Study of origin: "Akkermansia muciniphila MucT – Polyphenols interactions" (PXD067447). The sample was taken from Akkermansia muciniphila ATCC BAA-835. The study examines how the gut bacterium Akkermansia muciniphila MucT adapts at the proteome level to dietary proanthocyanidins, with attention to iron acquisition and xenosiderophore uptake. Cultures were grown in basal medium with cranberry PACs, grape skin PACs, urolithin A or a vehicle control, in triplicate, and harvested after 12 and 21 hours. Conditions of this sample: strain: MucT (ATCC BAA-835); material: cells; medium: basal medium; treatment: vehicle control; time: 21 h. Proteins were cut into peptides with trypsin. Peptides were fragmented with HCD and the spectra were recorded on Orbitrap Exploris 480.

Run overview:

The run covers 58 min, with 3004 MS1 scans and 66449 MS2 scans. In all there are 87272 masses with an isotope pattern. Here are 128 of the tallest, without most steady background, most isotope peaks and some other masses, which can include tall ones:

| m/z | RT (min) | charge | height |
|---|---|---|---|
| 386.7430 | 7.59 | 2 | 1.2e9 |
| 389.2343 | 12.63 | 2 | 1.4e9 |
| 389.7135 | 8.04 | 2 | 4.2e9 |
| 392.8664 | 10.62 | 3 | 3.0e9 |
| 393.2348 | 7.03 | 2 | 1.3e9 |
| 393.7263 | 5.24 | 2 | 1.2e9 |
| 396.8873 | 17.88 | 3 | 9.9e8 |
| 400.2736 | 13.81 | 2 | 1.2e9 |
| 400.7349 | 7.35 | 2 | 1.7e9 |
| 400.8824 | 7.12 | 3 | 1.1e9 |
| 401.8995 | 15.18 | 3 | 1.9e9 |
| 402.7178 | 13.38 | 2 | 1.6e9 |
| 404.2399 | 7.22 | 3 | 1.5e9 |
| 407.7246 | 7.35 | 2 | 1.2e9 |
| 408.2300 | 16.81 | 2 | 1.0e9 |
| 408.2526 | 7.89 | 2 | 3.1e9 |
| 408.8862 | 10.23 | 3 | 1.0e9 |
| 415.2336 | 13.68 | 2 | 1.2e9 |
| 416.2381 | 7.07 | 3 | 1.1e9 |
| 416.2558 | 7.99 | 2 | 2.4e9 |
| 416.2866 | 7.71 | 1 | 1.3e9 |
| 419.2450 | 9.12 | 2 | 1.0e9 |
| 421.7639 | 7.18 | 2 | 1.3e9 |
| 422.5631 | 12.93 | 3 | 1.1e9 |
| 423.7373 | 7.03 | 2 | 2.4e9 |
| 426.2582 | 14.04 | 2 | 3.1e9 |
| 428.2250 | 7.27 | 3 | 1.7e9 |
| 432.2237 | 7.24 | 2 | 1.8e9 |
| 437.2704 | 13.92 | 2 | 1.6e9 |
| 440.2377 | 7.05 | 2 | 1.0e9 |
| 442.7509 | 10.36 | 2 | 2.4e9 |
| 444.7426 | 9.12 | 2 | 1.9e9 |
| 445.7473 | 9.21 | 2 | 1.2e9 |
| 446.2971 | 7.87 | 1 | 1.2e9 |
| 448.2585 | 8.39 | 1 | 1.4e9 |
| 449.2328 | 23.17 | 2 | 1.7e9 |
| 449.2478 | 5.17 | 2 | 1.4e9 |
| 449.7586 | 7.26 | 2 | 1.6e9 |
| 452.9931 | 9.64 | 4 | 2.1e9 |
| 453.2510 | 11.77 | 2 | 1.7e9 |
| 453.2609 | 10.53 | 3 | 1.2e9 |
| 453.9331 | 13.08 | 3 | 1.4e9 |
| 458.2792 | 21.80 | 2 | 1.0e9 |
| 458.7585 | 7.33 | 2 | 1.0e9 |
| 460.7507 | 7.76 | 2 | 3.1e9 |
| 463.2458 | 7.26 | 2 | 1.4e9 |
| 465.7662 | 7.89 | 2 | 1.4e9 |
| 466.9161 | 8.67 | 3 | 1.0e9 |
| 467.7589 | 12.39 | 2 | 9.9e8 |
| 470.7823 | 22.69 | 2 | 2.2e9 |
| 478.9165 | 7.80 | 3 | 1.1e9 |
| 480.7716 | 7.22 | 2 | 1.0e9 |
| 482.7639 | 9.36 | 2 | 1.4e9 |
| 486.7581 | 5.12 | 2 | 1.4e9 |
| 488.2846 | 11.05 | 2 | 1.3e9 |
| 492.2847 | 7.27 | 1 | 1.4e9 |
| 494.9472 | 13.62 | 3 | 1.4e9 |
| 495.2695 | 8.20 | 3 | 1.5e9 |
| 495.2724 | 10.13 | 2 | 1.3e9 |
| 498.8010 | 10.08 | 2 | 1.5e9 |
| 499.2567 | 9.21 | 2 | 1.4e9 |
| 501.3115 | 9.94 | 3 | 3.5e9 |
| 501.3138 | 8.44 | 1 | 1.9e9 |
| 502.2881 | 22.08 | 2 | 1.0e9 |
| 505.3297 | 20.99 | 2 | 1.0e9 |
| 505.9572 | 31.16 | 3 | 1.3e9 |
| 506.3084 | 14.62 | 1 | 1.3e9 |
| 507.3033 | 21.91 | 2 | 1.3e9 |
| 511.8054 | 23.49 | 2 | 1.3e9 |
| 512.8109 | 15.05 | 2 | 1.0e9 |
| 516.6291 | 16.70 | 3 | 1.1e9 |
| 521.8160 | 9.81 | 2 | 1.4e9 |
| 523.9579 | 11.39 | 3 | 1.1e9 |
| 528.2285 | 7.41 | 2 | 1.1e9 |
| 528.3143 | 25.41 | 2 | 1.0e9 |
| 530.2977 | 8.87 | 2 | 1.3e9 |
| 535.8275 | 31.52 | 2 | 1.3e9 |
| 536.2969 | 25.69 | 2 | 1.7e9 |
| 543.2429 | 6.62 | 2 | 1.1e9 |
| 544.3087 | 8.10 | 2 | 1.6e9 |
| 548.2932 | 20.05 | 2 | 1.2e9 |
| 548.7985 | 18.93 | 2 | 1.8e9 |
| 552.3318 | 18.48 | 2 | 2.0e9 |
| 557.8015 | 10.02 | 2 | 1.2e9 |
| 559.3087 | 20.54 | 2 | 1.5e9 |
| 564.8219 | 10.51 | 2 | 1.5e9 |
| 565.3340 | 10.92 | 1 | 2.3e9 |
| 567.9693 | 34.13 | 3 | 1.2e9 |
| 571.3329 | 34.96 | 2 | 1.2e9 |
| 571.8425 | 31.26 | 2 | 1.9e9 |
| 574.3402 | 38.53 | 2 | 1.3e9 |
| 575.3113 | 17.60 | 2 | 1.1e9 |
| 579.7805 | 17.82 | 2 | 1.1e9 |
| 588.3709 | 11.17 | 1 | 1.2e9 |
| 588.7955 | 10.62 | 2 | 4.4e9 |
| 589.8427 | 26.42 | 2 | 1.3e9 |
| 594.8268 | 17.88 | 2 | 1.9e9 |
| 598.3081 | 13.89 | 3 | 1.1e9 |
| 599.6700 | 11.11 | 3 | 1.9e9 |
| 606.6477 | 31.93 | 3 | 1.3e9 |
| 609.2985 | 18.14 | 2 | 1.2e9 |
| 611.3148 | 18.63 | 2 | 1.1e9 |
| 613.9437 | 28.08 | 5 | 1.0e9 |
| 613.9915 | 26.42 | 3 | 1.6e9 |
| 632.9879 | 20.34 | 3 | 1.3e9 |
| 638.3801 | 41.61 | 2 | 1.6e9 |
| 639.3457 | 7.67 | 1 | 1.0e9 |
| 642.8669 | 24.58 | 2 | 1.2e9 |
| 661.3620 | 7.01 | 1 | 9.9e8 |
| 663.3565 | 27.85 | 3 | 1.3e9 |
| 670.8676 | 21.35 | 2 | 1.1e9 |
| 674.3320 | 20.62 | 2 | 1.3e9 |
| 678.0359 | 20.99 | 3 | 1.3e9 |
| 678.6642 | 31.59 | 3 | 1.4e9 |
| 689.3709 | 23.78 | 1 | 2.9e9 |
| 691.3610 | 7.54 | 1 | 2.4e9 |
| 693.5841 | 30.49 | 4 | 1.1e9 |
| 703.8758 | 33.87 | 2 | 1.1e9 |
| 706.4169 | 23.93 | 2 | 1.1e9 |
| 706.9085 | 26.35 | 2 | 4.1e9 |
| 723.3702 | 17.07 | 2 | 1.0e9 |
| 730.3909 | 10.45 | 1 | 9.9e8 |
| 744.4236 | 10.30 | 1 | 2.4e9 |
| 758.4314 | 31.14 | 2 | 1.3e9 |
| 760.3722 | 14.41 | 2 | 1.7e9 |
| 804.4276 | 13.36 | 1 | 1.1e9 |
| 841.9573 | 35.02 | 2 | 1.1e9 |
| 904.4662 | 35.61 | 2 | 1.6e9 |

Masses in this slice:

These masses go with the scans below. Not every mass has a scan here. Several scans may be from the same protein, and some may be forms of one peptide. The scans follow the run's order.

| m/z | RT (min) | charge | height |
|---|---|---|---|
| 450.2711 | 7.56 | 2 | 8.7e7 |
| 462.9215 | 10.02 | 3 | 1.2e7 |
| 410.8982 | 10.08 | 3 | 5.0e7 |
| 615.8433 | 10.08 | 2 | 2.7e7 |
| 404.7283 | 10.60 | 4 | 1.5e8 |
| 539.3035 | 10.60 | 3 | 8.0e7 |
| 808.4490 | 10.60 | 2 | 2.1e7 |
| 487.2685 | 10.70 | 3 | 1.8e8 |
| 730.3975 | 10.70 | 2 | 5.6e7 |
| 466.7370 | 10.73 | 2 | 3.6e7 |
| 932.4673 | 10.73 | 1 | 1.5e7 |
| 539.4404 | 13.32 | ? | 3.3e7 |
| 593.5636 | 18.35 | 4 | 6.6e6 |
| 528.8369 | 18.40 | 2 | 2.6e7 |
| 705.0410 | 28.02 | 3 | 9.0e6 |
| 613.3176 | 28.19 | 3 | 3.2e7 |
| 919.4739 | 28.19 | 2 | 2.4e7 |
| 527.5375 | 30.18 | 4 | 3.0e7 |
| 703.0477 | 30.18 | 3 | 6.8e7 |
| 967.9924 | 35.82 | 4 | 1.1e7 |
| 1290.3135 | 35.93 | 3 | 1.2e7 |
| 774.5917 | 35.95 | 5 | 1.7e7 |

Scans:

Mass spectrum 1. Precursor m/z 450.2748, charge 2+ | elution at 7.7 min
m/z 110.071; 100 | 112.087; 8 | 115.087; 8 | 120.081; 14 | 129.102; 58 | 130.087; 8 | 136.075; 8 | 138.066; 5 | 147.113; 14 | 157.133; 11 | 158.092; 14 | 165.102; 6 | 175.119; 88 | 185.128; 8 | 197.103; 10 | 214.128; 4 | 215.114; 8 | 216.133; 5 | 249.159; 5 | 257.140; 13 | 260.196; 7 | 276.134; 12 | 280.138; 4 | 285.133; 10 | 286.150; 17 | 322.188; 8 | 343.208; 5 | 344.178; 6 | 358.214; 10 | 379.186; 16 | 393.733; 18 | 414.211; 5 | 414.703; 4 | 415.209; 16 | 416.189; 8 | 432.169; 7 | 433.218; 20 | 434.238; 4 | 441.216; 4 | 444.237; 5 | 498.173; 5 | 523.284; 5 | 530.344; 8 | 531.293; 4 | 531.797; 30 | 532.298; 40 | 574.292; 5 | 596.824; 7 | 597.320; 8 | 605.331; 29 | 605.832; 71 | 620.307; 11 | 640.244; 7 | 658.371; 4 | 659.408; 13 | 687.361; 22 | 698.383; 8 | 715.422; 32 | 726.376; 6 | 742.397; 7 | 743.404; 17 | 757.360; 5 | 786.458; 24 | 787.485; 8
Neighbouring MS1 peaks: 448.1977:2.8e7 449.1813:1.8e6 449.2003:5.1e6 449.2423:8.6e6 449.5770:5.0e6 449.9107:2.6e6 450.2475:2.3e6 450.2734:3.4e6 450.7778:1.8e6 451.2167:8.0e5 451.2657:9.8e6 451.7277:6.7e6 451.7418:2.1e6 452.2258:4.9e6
Peak annotations:
147.113	y1 +K
530.344	y4 +LNR
715.422	y6 +GQ
358.214	y6^2+
786.458	y7 +A
393.733	y7^2+
185.128	b2 +IA
129.102	y1-H2O
130.087	y1-NH3
157.133	a2
112.087	imm R-NH3
What it could be:
- IAGQLNRK, good

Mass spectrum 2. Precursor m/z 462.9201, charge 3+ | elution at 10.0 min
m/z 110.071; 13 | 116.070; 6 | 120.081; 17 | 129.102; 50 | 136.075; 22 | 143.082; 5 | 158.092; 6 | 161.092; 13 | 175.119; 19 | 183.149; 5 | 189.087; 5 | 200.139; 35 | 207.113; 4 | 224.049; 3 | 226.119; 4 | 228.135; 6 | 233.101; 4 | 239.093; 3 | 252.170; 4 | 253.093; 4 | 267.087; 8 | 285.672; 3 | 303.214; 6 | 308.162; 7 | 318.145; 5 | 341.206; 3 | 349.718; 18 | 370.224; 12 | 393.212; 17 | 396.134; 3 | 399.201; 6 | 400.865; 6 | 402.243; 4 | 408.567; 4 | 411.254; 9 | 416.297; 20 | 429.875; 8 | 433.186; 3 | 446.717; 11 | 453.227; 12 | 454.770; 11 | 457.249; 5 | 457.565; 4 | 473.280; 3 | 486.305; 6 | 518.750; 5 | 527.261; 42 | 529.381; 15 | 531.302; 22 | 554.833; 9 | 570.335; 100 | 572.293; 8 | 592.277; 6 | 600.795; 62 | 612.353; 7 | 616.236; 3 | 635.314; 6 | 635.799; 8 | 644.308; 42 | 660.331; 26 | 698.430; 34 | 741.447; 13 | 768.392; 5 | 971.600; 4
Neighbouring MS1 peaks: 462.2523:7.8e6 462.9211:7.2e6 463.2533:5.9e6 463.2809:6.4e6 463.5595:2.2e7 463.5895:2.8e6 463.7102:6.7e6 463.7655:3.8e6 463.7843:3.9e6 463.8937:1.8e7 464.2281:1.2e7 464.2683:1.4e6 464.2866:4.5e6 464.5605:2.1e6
Peak annotations:
175.119	y1 +R
303.214	y2 +K
416.297	y3 +L
529.381	y4 +L
971.600	y8
486.305	y8^2+
554.833	y9^2+ +H
370.224	y9^3+
408.567	y10^3+ +D
616.236	b5
158.092	y1-NH3
200.139	y3-NH3^2+
457.249	precursor-NH3^3+
110.071	imm H
136.075	imm Y
What it could be:
- YDHEANKLLKR, firm

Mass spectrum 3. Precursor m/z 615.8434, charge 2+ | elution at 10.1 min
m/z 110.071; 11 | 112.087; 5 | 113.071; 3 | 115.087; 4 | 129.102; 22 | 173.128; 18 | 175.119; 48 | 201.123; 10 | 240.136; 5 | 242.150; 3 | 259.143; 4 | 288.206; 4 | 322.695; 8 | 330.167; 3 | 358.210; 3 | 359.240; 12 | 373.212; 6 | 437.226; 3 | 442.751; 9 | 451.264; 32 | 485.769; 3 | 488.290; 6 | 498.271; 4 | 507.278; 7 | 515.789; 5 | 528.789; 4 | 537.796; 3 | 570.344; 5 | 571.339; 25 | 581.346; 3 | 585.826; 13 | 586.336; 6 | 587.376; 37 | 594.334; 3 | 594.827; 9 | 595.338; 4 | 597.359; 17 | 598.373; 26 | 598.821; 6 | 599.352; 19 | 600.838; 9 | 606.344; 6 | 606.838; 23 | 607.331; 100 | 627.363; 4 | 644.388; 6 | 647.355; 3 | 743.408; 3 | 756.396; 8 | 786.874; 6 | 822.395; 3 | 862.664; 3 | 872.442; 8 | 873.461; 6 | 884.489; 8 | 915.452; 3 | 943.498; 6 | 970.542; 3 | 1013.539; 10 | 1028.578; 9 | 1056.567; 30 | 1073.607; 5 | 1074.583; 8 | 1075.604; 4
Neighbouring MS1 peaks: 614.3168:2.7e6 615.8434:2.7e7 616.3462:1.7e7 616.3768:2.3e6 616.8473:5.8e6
Peak annotations:
175.119	y1 +R
288.206	y2 +L
359.240	y3 +A
488.290	y4 +E
644.388	y5 +R
322.695	y5^2+
451.264	y7^2+ +KE
515.789	y8^2+ +E
201.123	b2 +SL
330.167	b3 +E
743.408	b6 +KER
872.442	b7 +E
943.498	b8 +A
1056.567	b9 +L
528.789	b9^2+
627.363	y5-NH3
756.396	y6-NH3
884.489	y7-NH3
442.751	y7-NH3^2+
1013.539	y8-NH3
507.278	y8-NH3^2+
173.128	a2
1028.578	a9
606.838	precursor-H2O^2+
607.331	precursor-NH3^2+
112.087	imm R-NH3
What it could be:
- SLEKEREALR, firm

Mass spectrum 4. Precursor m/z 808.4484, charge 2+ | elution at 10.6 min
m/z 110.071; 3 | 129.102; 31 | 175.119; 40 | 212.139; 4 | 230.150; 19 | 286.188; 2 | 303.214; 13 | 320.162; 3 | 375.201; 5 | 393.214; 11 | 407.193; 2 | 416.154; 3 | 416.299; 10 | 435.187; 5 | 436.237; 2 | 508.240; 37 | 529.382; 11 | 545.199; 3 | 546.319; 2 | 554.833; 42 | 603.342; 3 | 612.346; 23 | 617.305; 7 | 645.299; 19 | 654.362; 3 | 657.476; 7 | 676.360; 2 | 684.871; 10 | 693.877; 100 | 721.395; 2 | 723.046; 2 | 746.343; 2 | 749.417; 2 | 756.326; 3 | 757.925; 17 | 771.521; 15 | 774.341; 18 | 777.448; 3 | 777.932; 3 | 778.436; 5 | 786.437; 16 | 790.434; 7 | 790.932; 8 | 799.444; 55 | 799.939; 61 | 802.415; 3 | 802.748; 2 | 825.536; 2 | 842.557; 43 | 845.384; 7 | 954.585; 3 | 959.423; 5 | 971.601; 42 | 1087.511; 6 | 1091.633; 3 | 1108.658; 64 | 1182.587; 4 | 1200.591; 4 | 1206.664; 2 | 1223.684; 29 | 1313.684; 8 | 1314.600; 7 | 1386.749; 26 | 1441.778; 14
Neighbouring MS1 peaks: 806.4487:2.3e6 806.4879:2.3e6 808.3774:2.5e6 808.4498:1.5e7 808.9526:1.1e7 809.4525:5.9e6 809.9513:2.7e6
Relative to scan 2, the neutral mass is about 229.14 Da heavier. The peaks in common include that scan's y1, y2, y3, y4, y8 and y9^2+. Moved by the same mass: scan 2's b5 to 845.384 (b7 here).
Peak annotations:
175.119	y1 +R
303.214	y2 +K
416.299	y3 +L
529.382	y4 +L
657.476	y5 +K
771.521	y6 +N
842.557	y7 +A
971.601	y8 +E
1108.658	y9 +H
554.833	y9^2+
1223.684	y10 +D
612.346	y10^2+
1386.749	y11 +Y
693.877	y11^2+
757.925	y12^2+ +K
230.150	b2 +TK
393.214	b3 +Y
508.240	b4 +D
645.299	b5 +H
774.341	b6 +E
845.384	b7 +A
959.423	b8 +N
1087.511	b9 +K
1200.591	b10 +L
1313.684	b11 +L
1441.778	b12 +K
721.395	b12^2+
286.188	y2-NH3
825.536	y7-NH3
1091.633	y9-NH3
546.319	y9-NH3^2+
1206.664	y10-NH3
603.342	y10-H2O^2+
684.871	y11-H2O^2+
749.417	y12-NH3^2+
212.139	b2-H2O
375.201	b3-H2O
756.326	b6-H2O
1182.587	b10-H2O
617.305	a5
746.343	a6
799.444	precursor-H2O^2+
799.939	precursor-NH3^2+
407.193	int. KYD
416.154	int. YDH
545.199	int. YDHE
110.071	imm H
What it could be:
- TKYDHEANKLLKR, firm

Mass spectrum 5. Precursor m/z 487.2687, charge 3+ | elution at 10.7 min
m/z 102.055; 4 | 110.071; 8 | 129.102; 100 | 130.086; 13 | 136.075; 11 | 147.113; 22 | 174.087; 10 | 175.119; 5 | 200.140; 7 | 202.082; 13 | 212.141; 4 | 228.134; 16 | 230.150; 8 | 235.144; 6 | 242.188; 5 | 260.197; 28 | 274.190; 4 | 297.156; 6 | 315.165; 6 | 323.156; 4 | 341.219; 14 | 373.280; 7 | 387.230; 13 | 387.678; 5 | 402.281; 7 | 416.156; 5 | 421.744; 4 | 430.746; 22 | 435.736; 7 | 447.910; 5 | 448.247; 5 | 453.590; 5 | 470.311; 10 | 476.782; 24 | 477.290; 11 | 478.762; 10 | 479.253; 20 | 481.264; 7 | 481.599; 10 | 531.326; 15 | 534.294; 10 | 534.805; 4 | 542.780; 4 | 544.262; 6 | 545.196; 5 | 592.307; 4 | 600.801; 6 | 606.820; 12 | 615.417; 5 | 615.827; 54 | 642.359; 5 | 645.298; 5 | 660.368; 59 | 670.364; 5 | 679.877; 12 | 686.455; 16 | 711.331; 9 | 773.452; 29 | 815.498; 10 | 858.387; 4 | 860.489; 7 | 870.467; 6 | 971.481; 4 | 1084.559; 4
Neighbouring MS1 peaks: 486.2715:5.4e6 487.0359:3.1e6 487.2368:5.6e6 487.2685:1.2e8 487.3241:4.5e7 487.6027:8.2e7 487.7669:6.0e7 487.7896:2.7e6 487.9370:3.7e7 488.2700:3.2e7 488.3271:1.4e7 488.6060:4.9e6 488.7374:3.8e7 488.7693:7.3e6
Compared with scan 4, this peptide measures about 156.10 Da lighter. Recurring here: that scan's b2 and b5. Shifted by that mass: scan 4's y2 to 147.113 (y1 here), y3 to 260.197 (y2 here), y4 to 373.280 (y3 here), y6 to 615.417 (y5 here), y7 to 686.455 (y6 here).
Peak annotations:
147.113	y1 +K
260.197	y2 +L
373.280	y3 +L
615.417	y5 +NK
686.455	y6 +A
815.498	y7 +E
476.782	y8^2+ +H
534.294	y9^2+ +D
615.827	y10^2+ +Y
679.877	y11^2+ +K
230.150	b2 +TK
645.298	b5 +YDH
323.156	b5^2+
387.678	b6^2+ +E
544.262	b9^2+ +ANK
600.801	b10^2+ +L
129.102	y1-H2O
130.086	y1-NH3
242.188	y2-H2O
606.820	y10-H2O^2+
212.141	b2-H2O
481.264	precursor-H2O^3+
416.156	int. YDH
545.196	int. YDHE
102.055	imm E
110.071	imm H
136.075	imm Y
481.599	precursor-H2O^3+ 13C
What it could be:
- TKYDHEANKLLK, firm

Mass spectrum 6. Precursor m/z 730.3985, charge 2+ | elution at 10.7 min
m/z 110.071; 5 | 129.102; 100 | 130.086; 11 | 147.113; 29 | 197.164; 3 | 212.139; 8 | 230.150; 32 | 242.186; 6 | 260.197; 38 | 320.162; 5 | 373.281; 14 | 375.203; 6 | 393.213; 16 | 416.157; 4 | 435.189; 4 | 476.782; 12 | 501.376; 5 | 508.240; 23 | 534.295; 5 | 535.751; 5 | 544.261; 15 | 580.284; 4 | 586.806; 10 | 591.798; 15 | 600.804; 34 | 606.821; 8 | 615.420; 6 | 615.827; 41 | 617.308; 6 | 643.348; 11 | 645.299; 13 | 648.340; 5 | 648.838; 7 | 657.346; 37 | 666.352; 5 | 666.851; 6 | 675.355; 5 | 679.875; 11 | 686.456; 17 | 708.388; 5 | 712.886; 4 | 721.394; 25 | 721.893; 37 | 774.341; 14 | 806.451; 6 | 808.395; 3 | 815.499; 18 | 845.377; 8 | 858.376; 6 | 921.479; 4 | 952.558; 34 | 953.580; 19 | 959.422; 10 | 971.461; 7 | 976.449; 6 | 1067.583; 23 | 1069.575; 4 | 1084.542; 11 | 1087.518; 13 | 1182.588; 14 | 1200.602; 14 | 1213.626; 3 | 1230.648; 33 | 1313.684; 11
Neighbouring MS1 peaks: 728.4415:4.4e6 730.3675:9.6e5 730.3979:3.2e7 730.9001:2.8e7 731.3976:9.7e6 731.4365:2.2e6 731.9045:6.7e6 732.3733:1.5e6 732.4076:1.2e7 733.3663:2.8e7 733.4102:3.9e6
The same neutral mass as scan 5, at another charge and at about the same time. Shared peaks include scan 5's y3, y5, y6, y7, y8^2+, y9^2+, y10^2+ and y11^2+.
Peak annotations:
147.113	y1 +K
260.197	y2 +L
373.281	y3 +L
501.376	y4 +K
615.420	y5 +N
686.456	y6 +A
815.499	y7 +E
952.558	y8 +H
476.782	y8^2+
1067.583	y9 +D
534.295	y9^2+
1230.648	y10 +Y
615.827	y10^2+
679.875	y11^2+ +K
230.150	b2 +TK
393.213	b3 +Y
508.240	b4 +D
645.299	b5 +H
774.341	b6 +E
845.377	b7 +A
959.422	b8 +N
1087.518	b9 +K
544.261	b9^2+
1200.602	b10 +L
600.804	b10^2+
1313.684	b11 +L
657.346	b11^2+
129.102	y1-H2O
130.086	y1-NH3
242.186	y2-H2O
1213.626	y10-NH3
606.821	y10-H2O^2+
212.139	b2-H2O
375.203	b3-H2O
535.751	b9-NH3^2+
1182.588	b10-H2O
591.798	b10-H2O^2+
648.340	b11-H2O^2+
648.838	b11-NH3^2+
617.308	a5
721.394	precursor-H2O^2+
416.157	int. YDH
110.071	imm H
721.893	precursor-H2O^2+ 13C
What it could be:
- TKYDHEANKLLK, firm

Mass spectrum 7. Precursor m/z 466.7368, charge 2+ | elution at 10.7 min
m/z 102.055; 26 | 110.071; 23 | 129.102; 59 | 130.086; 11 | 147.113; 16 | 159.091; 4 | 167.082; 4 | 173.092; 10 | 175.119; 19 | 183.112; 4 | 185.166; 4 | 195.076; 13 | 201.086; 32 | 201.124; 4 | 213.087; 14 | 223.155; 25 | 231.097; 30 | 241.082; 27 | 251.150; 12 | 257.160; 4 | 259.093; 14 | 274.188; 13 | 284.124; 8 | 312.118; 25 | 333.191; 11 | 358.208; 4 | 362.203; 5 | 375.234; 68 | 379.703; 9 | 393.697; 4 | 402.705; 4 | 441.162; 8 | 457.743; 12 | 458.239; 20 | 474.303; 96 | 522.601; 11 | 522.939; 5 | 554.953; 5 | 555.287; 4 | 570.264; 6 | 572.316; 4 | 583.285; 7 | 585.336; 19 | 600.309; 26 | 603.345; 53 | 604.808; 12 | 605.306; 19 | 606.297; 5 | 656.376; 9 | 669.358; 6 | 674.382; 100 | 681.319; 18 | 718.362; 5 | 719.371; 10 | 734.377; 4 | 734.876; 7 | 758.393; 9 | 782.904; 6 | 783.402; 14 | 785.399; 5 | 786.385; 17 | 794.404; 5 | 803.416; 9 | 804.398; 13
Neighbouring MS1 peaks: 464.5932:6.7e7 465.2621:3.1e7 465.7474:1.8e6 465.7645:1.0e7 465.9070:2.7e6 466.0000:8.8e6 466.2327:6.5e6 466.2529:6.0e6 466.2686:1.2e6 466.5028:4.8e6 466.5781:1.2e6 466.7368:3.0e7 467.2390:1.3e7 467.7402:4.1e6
Peak annotations:
175.119	y1 +R
274.188	y2 +V
375.234	y3 +T
474.303	y4 +V
603.345	y5 +E
674.382	y6 +A
259.093	b2 +EE
257.160	y2-NH3
358.208	y3-NH3
585.336	y5-H2O
656.376	y6-H2O
241.082	b2-H2O
312.118	b3-H2O
441.162	b4-H2O
102.055	a1
231.097	a2
173.092	int. EA-CO
183.112	int. VT-H2O
201.086	int. EA
201.124	int. VT
What it could be:
- EEAEVTVR, firm
Looks chimeric with: HIGFDSQK (2+, m/z 466.24): y1 147.113, b2 251.150, y3 362.203, b5 570.264, y6 681.319, y7 794.404

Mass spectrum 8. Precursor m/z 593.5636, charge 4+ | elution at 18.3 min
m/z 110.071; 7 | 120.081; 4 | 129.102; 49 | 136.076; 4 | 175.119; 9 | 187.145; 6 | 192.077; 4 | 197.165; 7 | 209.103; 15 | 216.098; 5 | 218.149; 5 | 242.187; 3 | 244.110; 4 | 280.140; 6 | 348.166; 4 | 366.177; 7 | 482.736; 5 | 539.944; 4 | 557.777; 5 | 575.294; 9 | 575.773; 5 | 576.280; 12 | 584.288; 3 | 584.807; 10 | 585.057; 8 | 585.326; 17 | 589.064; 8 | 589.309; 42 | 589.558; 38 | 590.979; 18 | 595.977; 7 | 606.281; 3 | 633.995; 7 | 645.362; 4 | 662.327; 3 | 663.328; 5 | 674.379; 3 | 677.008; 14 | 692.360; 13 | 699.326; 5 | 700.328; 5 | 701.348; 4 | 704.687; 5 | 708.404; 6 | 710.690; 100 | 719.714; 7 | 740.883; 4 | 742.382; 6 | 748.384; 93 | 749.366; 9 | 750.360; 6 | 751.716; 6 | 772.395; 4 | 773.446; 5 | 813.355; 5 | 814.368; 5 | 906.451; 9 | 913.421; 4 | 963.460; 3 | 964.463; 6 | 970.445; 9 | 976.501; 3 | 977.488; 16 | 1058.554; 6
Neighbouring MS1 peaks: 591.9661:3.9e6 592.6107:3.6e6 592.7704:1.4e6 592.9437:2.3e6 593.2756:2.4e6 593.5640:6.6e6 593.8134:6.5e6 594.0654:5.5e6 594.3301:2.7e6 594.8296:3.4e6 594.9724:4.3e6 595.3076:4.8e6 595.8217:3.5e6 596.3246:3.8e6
Peak annotations:
175.119	y1 +R
674.379	y6
772.395	y14^2+
590.979	y16^3+ +AR
633.995	y17^3+ +E
677.008	y18^3+ +E
710.690	y19^3+ +T
748.384	y20^3+ +L
242.187	b2 +KL
692.360	y12-H2O^2+
584.288	b5-NH3
589.064	precursor-H2O^4+
589.309	precursor-NH3^4+
589.558	precursor-NH3^4+ 13C
What it could be:
- KLTEEARAAQNAREEAEVTVR, good

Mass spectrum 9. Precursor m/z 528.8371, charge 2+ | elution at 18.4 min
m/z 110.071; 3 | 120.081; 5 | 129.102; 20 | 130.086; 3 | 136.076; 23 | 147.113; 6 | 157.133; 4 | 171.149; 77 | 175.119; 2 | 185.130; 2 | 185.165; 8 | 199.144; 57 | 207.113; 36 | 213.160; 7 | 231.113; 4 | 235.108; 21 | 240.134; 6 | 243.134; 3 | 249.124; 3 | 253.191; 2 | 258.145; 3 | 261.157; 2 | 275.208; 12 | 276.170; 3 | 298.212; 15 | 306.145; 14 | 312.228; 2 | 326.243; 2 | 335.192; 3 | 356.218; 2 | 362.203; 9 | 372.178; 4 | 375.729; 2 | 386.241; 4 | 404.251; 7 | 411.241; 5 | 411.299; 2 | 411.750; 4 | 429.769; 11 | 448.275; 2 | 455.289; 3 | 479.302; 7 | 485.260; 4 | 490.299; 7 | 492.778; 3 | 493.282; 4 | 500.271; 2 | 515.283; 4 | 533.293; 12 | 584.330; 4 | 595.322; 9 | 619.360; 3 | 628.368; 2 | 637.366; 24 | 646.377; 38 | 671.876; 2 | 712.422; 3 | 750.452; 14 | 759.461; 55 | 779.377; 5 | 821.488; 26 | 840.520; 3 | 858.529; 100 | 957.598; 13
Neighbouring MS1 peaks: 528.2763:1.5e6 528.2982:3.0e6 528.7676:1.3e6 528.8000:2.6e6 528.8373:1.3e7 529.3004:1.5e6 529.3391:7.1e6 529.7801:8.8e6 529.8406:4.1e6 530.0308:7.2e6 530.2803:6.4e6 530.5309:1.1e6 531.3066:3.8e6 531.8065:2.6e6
Peak annotations:
147.113	y1 +K
275.208	y2 +K
404.251	y3 +E
533.293	y4 +E
646.377	y5 +L
759.461	y6 +L
858.529	y7 +V
429.769	y7^2+
957.598	y8 +V
479.302	y8^2+
199.144	b2 +VV
298.212	b3 +V
411.299	b4 +L
129.102	y1-H2O
130.086	y1-NH3
386.241	y3-H2O
515.283	y4-H2O
258.145	y4-H2O^2+
628.368	y5-H2O
840.520	y7-H2O
171.149	a2
185.165	int. VL-CO
213.160	int. VL
243.134	int. LE
312.228	int. VVL
326.243	int. VLL
356.218	int. LLE
372.178	int. LEE
455.289	int. VLLE
485.260	int. LLEE
500.271	int. LEEK
What it could be:
- VVVLLEEKK, firm
Looks chimeric with: AYAIFKTGGK (2+, m/z 528.30): b2 235.108, y3 261.157, b3 306.145, y4 362.203, y5 490.299, y6 637.366, y7 750.452, y8 821.488

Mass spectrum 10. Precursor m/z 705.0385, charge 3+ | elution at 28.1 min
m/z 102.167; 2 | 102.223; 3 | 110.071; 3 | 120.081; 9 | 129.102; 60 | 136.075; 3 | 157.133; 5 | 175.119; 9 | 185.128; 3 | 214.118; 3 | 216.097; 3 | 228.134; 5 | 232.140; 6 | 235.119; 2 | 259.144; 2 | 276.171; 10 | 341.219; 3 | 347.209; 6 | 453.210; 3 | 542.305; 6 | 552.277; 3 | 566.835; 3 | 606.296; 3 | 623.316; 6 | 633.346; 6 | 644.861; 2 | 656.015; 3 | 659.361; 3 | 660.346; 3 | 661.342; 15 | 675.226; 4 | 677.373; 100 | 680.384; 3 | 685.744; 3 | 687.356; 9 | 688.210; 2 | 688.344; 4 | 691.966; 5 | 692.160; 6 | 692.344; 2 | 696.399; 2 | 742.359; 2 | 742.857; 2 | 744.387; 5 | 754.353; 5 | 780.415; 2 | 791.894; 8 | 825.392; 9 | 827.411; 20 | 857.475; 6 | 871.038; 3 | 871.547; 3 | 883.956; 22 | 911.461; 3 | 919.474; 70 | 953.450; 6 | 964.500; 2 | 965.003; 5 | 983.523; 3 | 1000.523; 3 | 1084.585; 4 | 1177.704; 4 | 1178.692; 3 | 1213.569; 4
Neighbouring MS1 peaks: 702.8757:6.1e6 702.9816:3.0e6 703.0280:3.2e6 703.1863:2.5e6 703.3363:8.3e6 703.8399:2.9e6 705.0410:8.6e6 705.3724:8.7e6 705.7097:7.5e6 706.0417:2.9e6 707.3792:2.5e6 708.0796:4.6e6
Peak annotations:
175.119	y1 +R
453.210	y3 +YD
552.277	y4 +V
623.316	y5 +A
754.353	y6 +M
825.392	y7 +A
953.450	y8 +Q
1213.569	y10 +PY
742.359	y12^2+ +RN
791.894	y13^2+ +V
827.411	y14^2+ +A
883.956	y15^2+ +L
919.474	y16^2+ +A
983.523	y17^2+ +K
656.015	y17^3+
276.171	b2 +FK
347.209	b3 +A
644.861	b11^2+
680.384	b12^2+ +A
259.144	b2-NH3
120.081	imm F
136.075	imm Y
742.857	y12^2+ 13C
What it could be:
- FKALAVRNPYQAMAVYDR, firm

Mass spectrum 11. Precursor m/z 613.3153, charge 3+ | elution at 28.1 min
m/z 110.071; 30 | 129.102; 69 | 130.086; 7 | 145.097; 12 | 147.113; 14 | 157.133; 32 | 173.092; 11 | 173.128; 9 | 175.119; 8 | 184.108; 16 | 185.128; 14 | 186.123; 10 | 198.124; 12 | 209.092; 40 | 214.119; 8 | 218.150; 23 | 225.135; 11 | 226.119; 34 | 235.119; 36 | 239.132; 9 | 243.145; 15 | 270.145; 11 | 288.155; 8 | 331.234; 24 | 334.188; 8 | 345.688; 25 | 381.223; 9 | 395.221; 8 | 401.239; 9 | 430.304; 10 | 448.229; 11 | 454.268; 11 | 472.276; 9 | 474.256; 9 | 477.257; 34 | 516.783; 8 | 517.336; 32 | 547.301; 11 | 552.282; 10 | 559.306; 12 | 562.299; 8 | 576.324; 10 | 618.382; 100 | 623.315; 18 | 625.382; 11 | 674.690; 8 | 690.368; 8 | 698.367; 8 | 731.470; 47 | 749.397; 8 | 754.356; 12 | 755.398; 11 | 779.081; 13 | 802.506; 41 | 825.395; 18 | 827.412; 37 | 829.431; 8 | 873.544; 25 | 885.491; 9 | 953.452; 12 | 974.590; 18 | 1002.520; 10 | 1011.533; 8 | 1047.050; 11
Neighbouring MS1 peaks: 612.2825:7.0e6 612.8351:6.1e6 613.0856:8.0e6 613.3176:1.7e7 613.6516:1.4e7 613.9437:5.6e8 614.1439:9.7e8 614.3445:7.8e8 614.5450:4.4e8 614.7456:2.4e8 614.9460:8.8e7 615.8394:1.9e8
Compared with scan 10, the neutral mass is about 275.17 Da lighter. Recurring here: scan 10's y1, y4, y5, y6, y7, y8 and y14^2+.
Peak annotations:
175.119	y1 +R
552.282	y4 +VYD
623.315	y5 +A
754.356	y6 +M
825.395	y7 +A
953.452	y8 +Q
827.412	y14^2+
185.128	b2 +AL
625.382	b6
885.491	b8 +PY
157.133	a2
What it could be:
- ALAVRNPYQAMAVYDR, firm
Looks chimeric with: NKPHVNVGTIGHVDHGKTSLTAAITSVLAK (5+, m/z 613.94): y1 147.113, y2 218.150, b2 243.145, y3 331.234, y4 430.304, b4 477.257, y5 517.336, b5 576.324, y6 618.382, b6 690.368, y7 731.470, y8 802.506, y9 873.544, y10 974.590

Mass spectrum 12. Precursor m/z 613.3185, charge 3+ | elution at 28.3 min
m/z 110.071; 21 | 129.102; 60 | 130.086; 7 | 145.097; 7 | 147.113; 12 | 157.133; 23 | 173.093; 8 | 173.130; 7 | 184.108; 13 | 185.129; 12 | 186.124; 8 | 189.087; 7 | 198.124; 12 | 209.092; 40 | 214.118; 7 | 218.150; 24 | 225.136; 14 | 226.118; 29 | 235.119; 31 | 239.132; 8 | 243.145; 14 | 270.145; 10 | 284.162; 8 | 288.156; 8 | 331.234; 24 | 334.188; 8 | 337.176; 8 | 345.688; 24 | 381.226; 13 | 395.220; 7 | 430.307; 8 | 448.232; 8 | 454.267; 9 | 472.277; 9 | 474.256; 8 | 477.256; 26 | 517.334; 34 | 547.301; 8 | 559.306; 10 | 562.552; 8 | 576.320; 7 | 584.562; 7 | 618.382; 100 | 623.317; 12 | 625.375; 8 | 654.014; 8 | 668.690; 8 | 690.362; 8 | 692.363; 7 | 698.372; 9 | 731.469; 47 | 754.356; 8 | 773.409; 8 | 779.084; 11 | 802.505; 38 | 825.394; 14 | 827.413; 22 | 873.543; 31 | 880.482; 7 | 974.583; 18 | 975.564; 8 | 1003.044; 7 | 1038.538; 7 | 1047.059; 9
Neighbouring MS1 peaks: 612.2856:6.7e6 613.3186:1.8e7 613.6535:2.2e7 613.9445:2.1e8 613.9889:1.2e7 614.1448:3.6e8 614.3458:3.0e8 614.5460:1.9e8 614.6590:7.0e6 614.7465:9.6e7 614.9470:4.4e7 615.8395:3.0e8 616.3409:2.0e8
The same precursor as scan 11 and at about the same time. Shared peaks include scan 11's b2, b6, y5, y6, y7 and y14^2+.
Peak annotations:
623.317	y5
754.356	y6 +M
825.394	y7 +A
827.413	y14^2+
185.129	b2 +AL
625.375	b6
157.133	a2
What it could be:
- ALAVRNPYQAMAVYDR, good
Looks chimeric with: NKPHVNVGTIGHVDHGKTSLTAAITSVLAK (5+, m/z 613.94): y1 147.113, y2 218.150, b2 243.145, y3 331.234, b4 477.256, y5 517.334, y6 618.382, y7 731.469, y8 802.505, y9 873.543, y10 974.583

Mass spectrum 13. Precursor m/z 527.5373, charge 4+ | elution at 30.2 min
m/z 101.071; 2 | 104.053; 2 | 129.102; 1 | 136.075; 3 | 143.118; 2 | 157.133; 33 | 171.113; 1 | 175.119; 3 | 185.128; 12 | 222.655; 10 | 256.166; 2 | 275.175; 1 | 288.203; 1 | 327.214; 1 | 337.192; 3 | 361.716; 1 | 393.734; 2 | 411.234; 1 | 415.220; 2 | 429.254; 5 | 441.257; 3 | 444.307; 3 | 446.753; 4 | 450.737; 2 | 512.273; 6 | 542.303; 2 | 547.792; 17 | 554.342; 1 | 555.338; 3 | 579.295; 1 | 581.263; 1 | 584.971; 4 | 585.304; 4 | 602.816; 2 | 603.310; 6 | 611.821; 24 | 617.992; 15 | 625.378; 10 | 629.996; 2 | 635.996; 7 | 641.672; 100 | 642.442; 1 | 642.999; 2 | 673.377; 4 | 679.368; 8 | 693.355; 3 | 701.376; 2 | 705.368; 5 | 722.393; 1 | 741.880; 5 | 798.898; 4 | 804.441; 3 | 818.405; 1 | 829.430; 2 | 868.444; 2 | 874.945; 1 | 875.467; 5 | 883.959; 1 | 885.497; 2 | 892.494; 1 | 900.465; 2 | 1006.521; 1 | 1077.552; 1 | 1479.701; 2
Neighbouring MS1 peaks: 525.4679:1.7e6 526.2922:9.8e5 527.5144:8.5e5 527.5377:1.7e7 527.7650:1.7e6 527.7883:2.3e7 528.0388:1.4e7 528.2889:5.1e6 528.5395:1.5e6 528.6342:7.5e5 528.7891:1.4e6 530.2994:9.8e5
Against scan 12, this peptide measures about 269.19 Da heavier. The peaks in common include that scan's b2 and b6. Moved by the same mass: scan 12's y5 to 892.494 (y7 here).
Peak annotations:
175.119	y1 +R
288.203	y2 +L
444.307	y3 +R
222.655	y3^2+
722.393	y5 +YD
411.234	y6^2+ +V
892.494	y7 +A
446.753	y7^2+
512.273	y8^2+ +M
547.792	y9^2+ +A
611.821	y10^2+ +Q
693.355	y11^2+ +Y
741.880	y12^2+ +P
798.898	y13^2+ +N
584.971	y14^3+ +R
617.992	y15^3+ +V
641.672	y16^3+ +A
679.368	y17^3+ +L
185.128	b2 +AL
256.166	b3 +A
625.378	b6 +VRN
361.716	b7^2+ +P
885.497	b8 +Y
542.303	y4-NH3
705.368	y5-NH3
804.441	y6-NH3
875.467	y7-NH3
1006.521	y8-NH3
1077.552	y9-NH3
602.816	y10-H2O^2+
603.310	y10-NH3^2+
868.444	y14-NH3^2+
157.133	a2
143.118	int. AV-CO
171.113	int. AV
327.214	int. AVR
441.257	int. AVRN
101.071	imm Q
104.053	imm M
136.075	imm Y
585.304	y14^3+ 13C
What it could be:
- ALAVRNPYQAMAVYDRLR, firm

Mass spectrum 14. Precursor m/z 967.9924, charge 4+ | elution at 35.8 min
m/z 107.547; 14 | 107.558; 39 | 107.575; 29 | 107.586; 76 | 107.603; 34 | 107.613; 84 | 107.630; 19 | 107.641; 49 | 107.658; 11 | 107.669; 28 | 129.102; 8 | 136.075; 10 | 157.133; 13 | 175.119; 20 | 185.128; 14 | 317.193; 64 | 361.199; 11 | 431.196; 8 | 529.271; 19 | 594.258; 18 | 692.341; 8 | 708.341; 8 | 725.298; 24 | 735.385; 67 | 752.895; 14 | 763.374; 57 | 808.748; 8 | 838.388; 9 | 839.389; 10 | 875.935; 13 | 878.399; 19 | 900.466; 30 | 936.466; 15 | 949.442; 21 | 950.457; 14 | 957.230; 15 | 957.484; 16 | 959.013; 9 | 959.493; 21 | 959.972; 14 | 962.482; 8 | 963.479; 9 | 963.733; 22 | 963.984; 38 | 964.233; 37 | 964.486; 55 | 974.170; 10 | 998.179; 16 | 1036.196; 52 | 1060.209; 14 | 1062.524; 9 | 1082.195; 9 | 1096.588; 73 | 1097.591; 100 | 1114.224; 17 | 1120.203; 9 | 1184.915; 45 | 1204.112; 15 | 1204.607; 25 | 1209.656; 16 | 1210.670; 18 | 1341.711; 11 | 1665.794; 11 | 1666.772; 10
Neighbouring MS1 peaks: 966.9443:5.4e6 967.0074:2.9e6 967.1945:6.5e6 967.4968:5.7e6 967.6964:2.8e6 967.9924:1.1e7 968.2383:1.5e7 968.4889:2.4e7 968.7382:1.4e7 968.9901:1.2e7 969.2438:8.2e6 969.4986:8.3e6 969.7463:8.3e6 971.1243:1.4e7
Peak annotations:
175.119	y1 +R
317.193	y3 +AA
529.271	y5 +PD
692.341	y6 +Y
763.374	y7 +A
878.399	y8 +D
949.442	y9 +A
1062.524	y10 +L
1204.607	y12 +AA
1665.794	y17
1082.195	y30^3+
1120.203	y31^3+ +N
185.128	b2 +AL
735.385	b19^3+
808.748	b21^3+ +GY
936.466	b26^3+
974.170	b27^3+ +L
1036.196	b29^3+ +AD
1114.224	b31^3+ +AY
1184.915	b33^3+ +PD
431.196	y8-NH3^2+
1204.112	b21-NH3^2+
157.133	a2
963.479	precursor-H2O^4+
963.733	precursor-NH3^4+
136.075	imm Y
963.984	precursor-NH3^4+ 13C
964.233	precursor-NH3^4+ 13C2
964.486	precursor-NH3^4+ 13C3
What it could be:
- ALAVRNPYQAMAVYDRLRDGYPGSAALADAYPDAAR, good

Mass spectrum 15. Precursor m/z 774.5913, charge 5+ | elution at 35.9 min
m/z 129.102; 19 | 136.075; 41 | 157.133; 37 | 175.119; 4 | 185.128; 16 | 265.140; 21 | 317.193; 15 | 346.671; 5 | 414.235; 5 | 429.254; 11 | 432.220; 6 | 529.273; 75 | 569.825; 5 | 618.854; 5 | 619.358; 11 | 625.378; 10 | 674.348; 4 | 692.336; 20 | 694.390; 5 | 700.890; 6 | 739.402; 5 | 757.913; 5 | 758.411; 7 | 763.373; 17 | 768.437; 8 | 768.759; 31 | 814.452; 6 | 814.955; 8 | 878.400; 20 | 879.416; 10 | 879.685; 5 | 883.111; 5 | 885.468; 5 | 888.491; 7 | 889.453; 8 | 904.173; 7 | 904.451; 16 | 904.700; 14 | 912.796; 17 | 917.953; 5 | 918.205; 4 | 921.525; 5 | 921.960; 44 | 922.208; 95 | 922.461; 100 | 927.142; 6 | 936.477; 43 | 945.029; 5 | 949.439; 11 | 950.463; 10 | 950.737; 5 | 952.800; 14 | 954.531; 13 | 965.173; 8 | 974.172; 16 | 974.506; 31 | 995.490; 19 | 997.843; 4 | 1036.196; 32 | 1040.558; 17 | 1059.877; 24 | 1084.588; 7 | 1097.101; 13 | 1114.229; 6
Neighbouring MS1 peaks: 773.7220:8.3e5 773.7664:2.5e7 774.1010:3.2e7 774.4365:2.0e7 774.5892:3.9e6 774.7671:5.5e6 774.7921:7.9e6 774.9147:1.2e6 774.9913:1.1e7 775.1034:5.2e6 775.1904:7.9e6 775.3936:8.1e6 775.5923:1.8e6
The same neutral mass as scan 14, at another charge and at about the same time. Recurring here: scan 14's b31^3+, y1, y3, y5, y6, y7, y8 and y9.
Peak annotations:
175.119	y1 +R
317.193	y3 +AA
432.220	y4 +D
529.273	y5 +P
265.140	y5^2+
692.336	y6 +Y
346.671	y6^2+
763.373	y7 +A
878.400	y8 +D
949.439	y9 +A
952.800	y27^3+
995.490	y28^3+ +Q
185.128	b2 +AL
625.378	b6
1084.588	b10
912.796	b25^3+
936.477	b26^3+ +A
974.172	b27^3+ +L
997.843	b28^3+ +A
1036.196	b29^3+ +D
1059.877	b30^3+ +A
1114.229	b31^3+ +Y
157.133	a2
136.075	imm Y
974.506	b27^3+ 13C
What it could be:
- ALAVRNPYQAMAVYDRLRDGYPGSAALADAYPDAAR, good

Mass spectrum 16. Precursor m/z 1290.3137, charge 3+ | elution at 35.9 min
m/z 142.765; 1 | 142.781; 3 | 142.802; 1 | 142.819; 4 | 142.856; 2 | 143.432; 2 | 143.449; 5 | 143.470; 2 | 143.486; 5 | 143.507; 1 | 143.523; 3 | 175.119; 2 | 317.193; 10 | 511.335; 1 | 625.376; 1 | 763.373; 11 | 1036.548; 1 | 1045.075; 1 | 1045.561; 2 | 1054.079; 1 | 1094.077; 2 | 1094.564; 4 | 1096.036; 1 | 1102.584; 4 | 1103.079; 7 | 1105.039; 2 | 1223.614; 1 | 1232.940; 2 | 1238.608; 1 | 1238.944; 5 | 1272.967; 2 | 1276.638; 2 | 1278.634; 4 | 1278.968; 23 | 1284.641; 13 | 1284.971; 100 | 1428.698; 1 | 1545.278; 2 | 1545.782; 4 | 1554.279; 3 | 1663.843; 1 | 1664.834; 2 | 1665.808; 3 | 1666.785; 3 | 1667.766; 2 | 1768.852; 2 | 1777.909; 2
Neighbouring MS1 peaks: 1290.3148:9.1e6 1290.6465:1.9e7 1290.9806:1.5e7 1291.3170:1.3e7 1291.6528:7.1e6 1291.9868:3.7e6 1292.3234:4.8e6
Same neutral mass as scan 15, at another charge and at about the same time. Shared peaks include scan 15's b6, y1, y3 and y7.
Peak annotations:
175.119	y1 +R
317.193	y3 +AA
763.373	y7
1665.808	y17
1428.698	y27^2+
511.335	b5
625.376	b6 +N
1663.843	b15
1045.075	b18^2+ +RLR
1102.584	b19^2+ +D
1094.564	y21-H2O^2+
1036.548	b18-NH3^2+
1094.077	b19-NH3^2+
1545.278	b29-NH3^2+
1284.641	precursor-NH3^3+
1103.079	b19^2+ 13C
1545.782	b29-NH3^2+ 13C
1664.834	b15 13C
What it could be:
- ALAVRNPYQAMAVYDRLRDGYPGSAALADAYPDAAR, good

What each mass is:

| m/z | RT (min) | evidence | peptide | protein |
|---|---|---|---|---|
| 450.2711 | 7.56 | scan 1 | IAGQLNRK | Uncharacterized protein (B2UL22) |
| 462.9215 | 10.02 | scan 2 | YDHEANKLLKR | Uncharacterized protein (B2UL22) |
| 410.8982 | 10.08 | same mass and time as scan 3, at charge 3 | SLEKEREALR | Uncharacterized protein (B2UL22) |
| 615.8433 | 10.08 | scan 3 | SLEKEREALR | Uncharacterized protein (B2UL22) |
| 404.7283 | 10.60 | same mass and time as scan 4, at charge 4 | TKYDHEANKLLKR | Uncharacterized protein (B2UL22) |
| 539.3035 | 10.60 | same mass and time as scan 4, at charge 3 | TKYDHEANKLLKR | Uncharacterized protein (B2UL22) |
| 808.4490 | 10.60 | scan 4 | TKYDHEANKLLKR | Uncharacterized protein (B2UL22) |
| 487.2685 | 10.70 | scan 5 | TKYDHEANKLLK | Uncharacterized protein (B2UL22) |
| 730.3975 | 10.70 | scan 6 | TKYDHEANKLLK | Uncharacterized protein (B2UL22) |
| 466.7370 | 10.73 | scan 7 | EEAEVTVR | Uncharacterized protein (B2UL22) |
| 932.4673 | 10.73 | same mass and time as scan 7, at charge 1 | EEAEVTVR | Uncharacterized protein (B2UL22) |
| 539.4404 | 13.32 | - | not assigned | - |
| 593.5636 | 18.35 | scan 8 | KLTEEARAAQNAREEAEVTVR | Uncharacterized protein (B2UL22) |
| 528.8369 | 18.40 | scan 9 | VVVLLEEKK | Uncharacterized protein (B2UL22) |
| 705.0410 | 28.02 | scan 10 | FKALAVRNPYQAMAVYDR | Uncharacterized protein (B2UL22) |
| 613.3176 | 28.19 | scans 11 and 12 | ALAVRNPYQAMAVYDR | Uncharacterized protein (B2UL22) |
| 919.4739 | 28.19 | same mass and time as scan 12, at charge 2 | ALAVRNPYQAMAVYDR | Uncharacterized protein (B2UL22) |
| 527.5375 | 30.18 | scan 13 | ALAVRNPYQAMAVYDRLR | Uncharacterized protein (B2UL22) |
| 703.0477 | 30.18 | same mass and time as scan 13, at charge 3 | ALAVRNPYQAMAVYDRLR | Uncharacterized protein (B2UL22) |
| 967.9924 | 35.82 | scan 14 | ALAVRNPYQAMAVYDRLRDGYPGSAALADAYPDAAR | Uncharacterized protein (B2UL22) |
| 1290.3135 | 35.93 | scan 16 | ALAVRNPYQAMAVYDRLRDGYPGSAALADAYPDAAR | Uncharacterized protein (B2UL22) |
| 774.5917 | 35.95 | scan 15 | ALAVRNPYQAMAVYDRLRDGYPGSAALADAYPDAAR | Uncharacterized protein (B2UL22) |

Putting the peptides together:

- Scans 1, 2, 3, 4, 5, 6, 7, 8, 9, 10, 11, 12, 13, 14, 15 and 16: 12 peptides of Uncharacterized protein (Amuc_1473, B2UL22). These scans cover residues 124-211 and 222-231 of its 408 residues.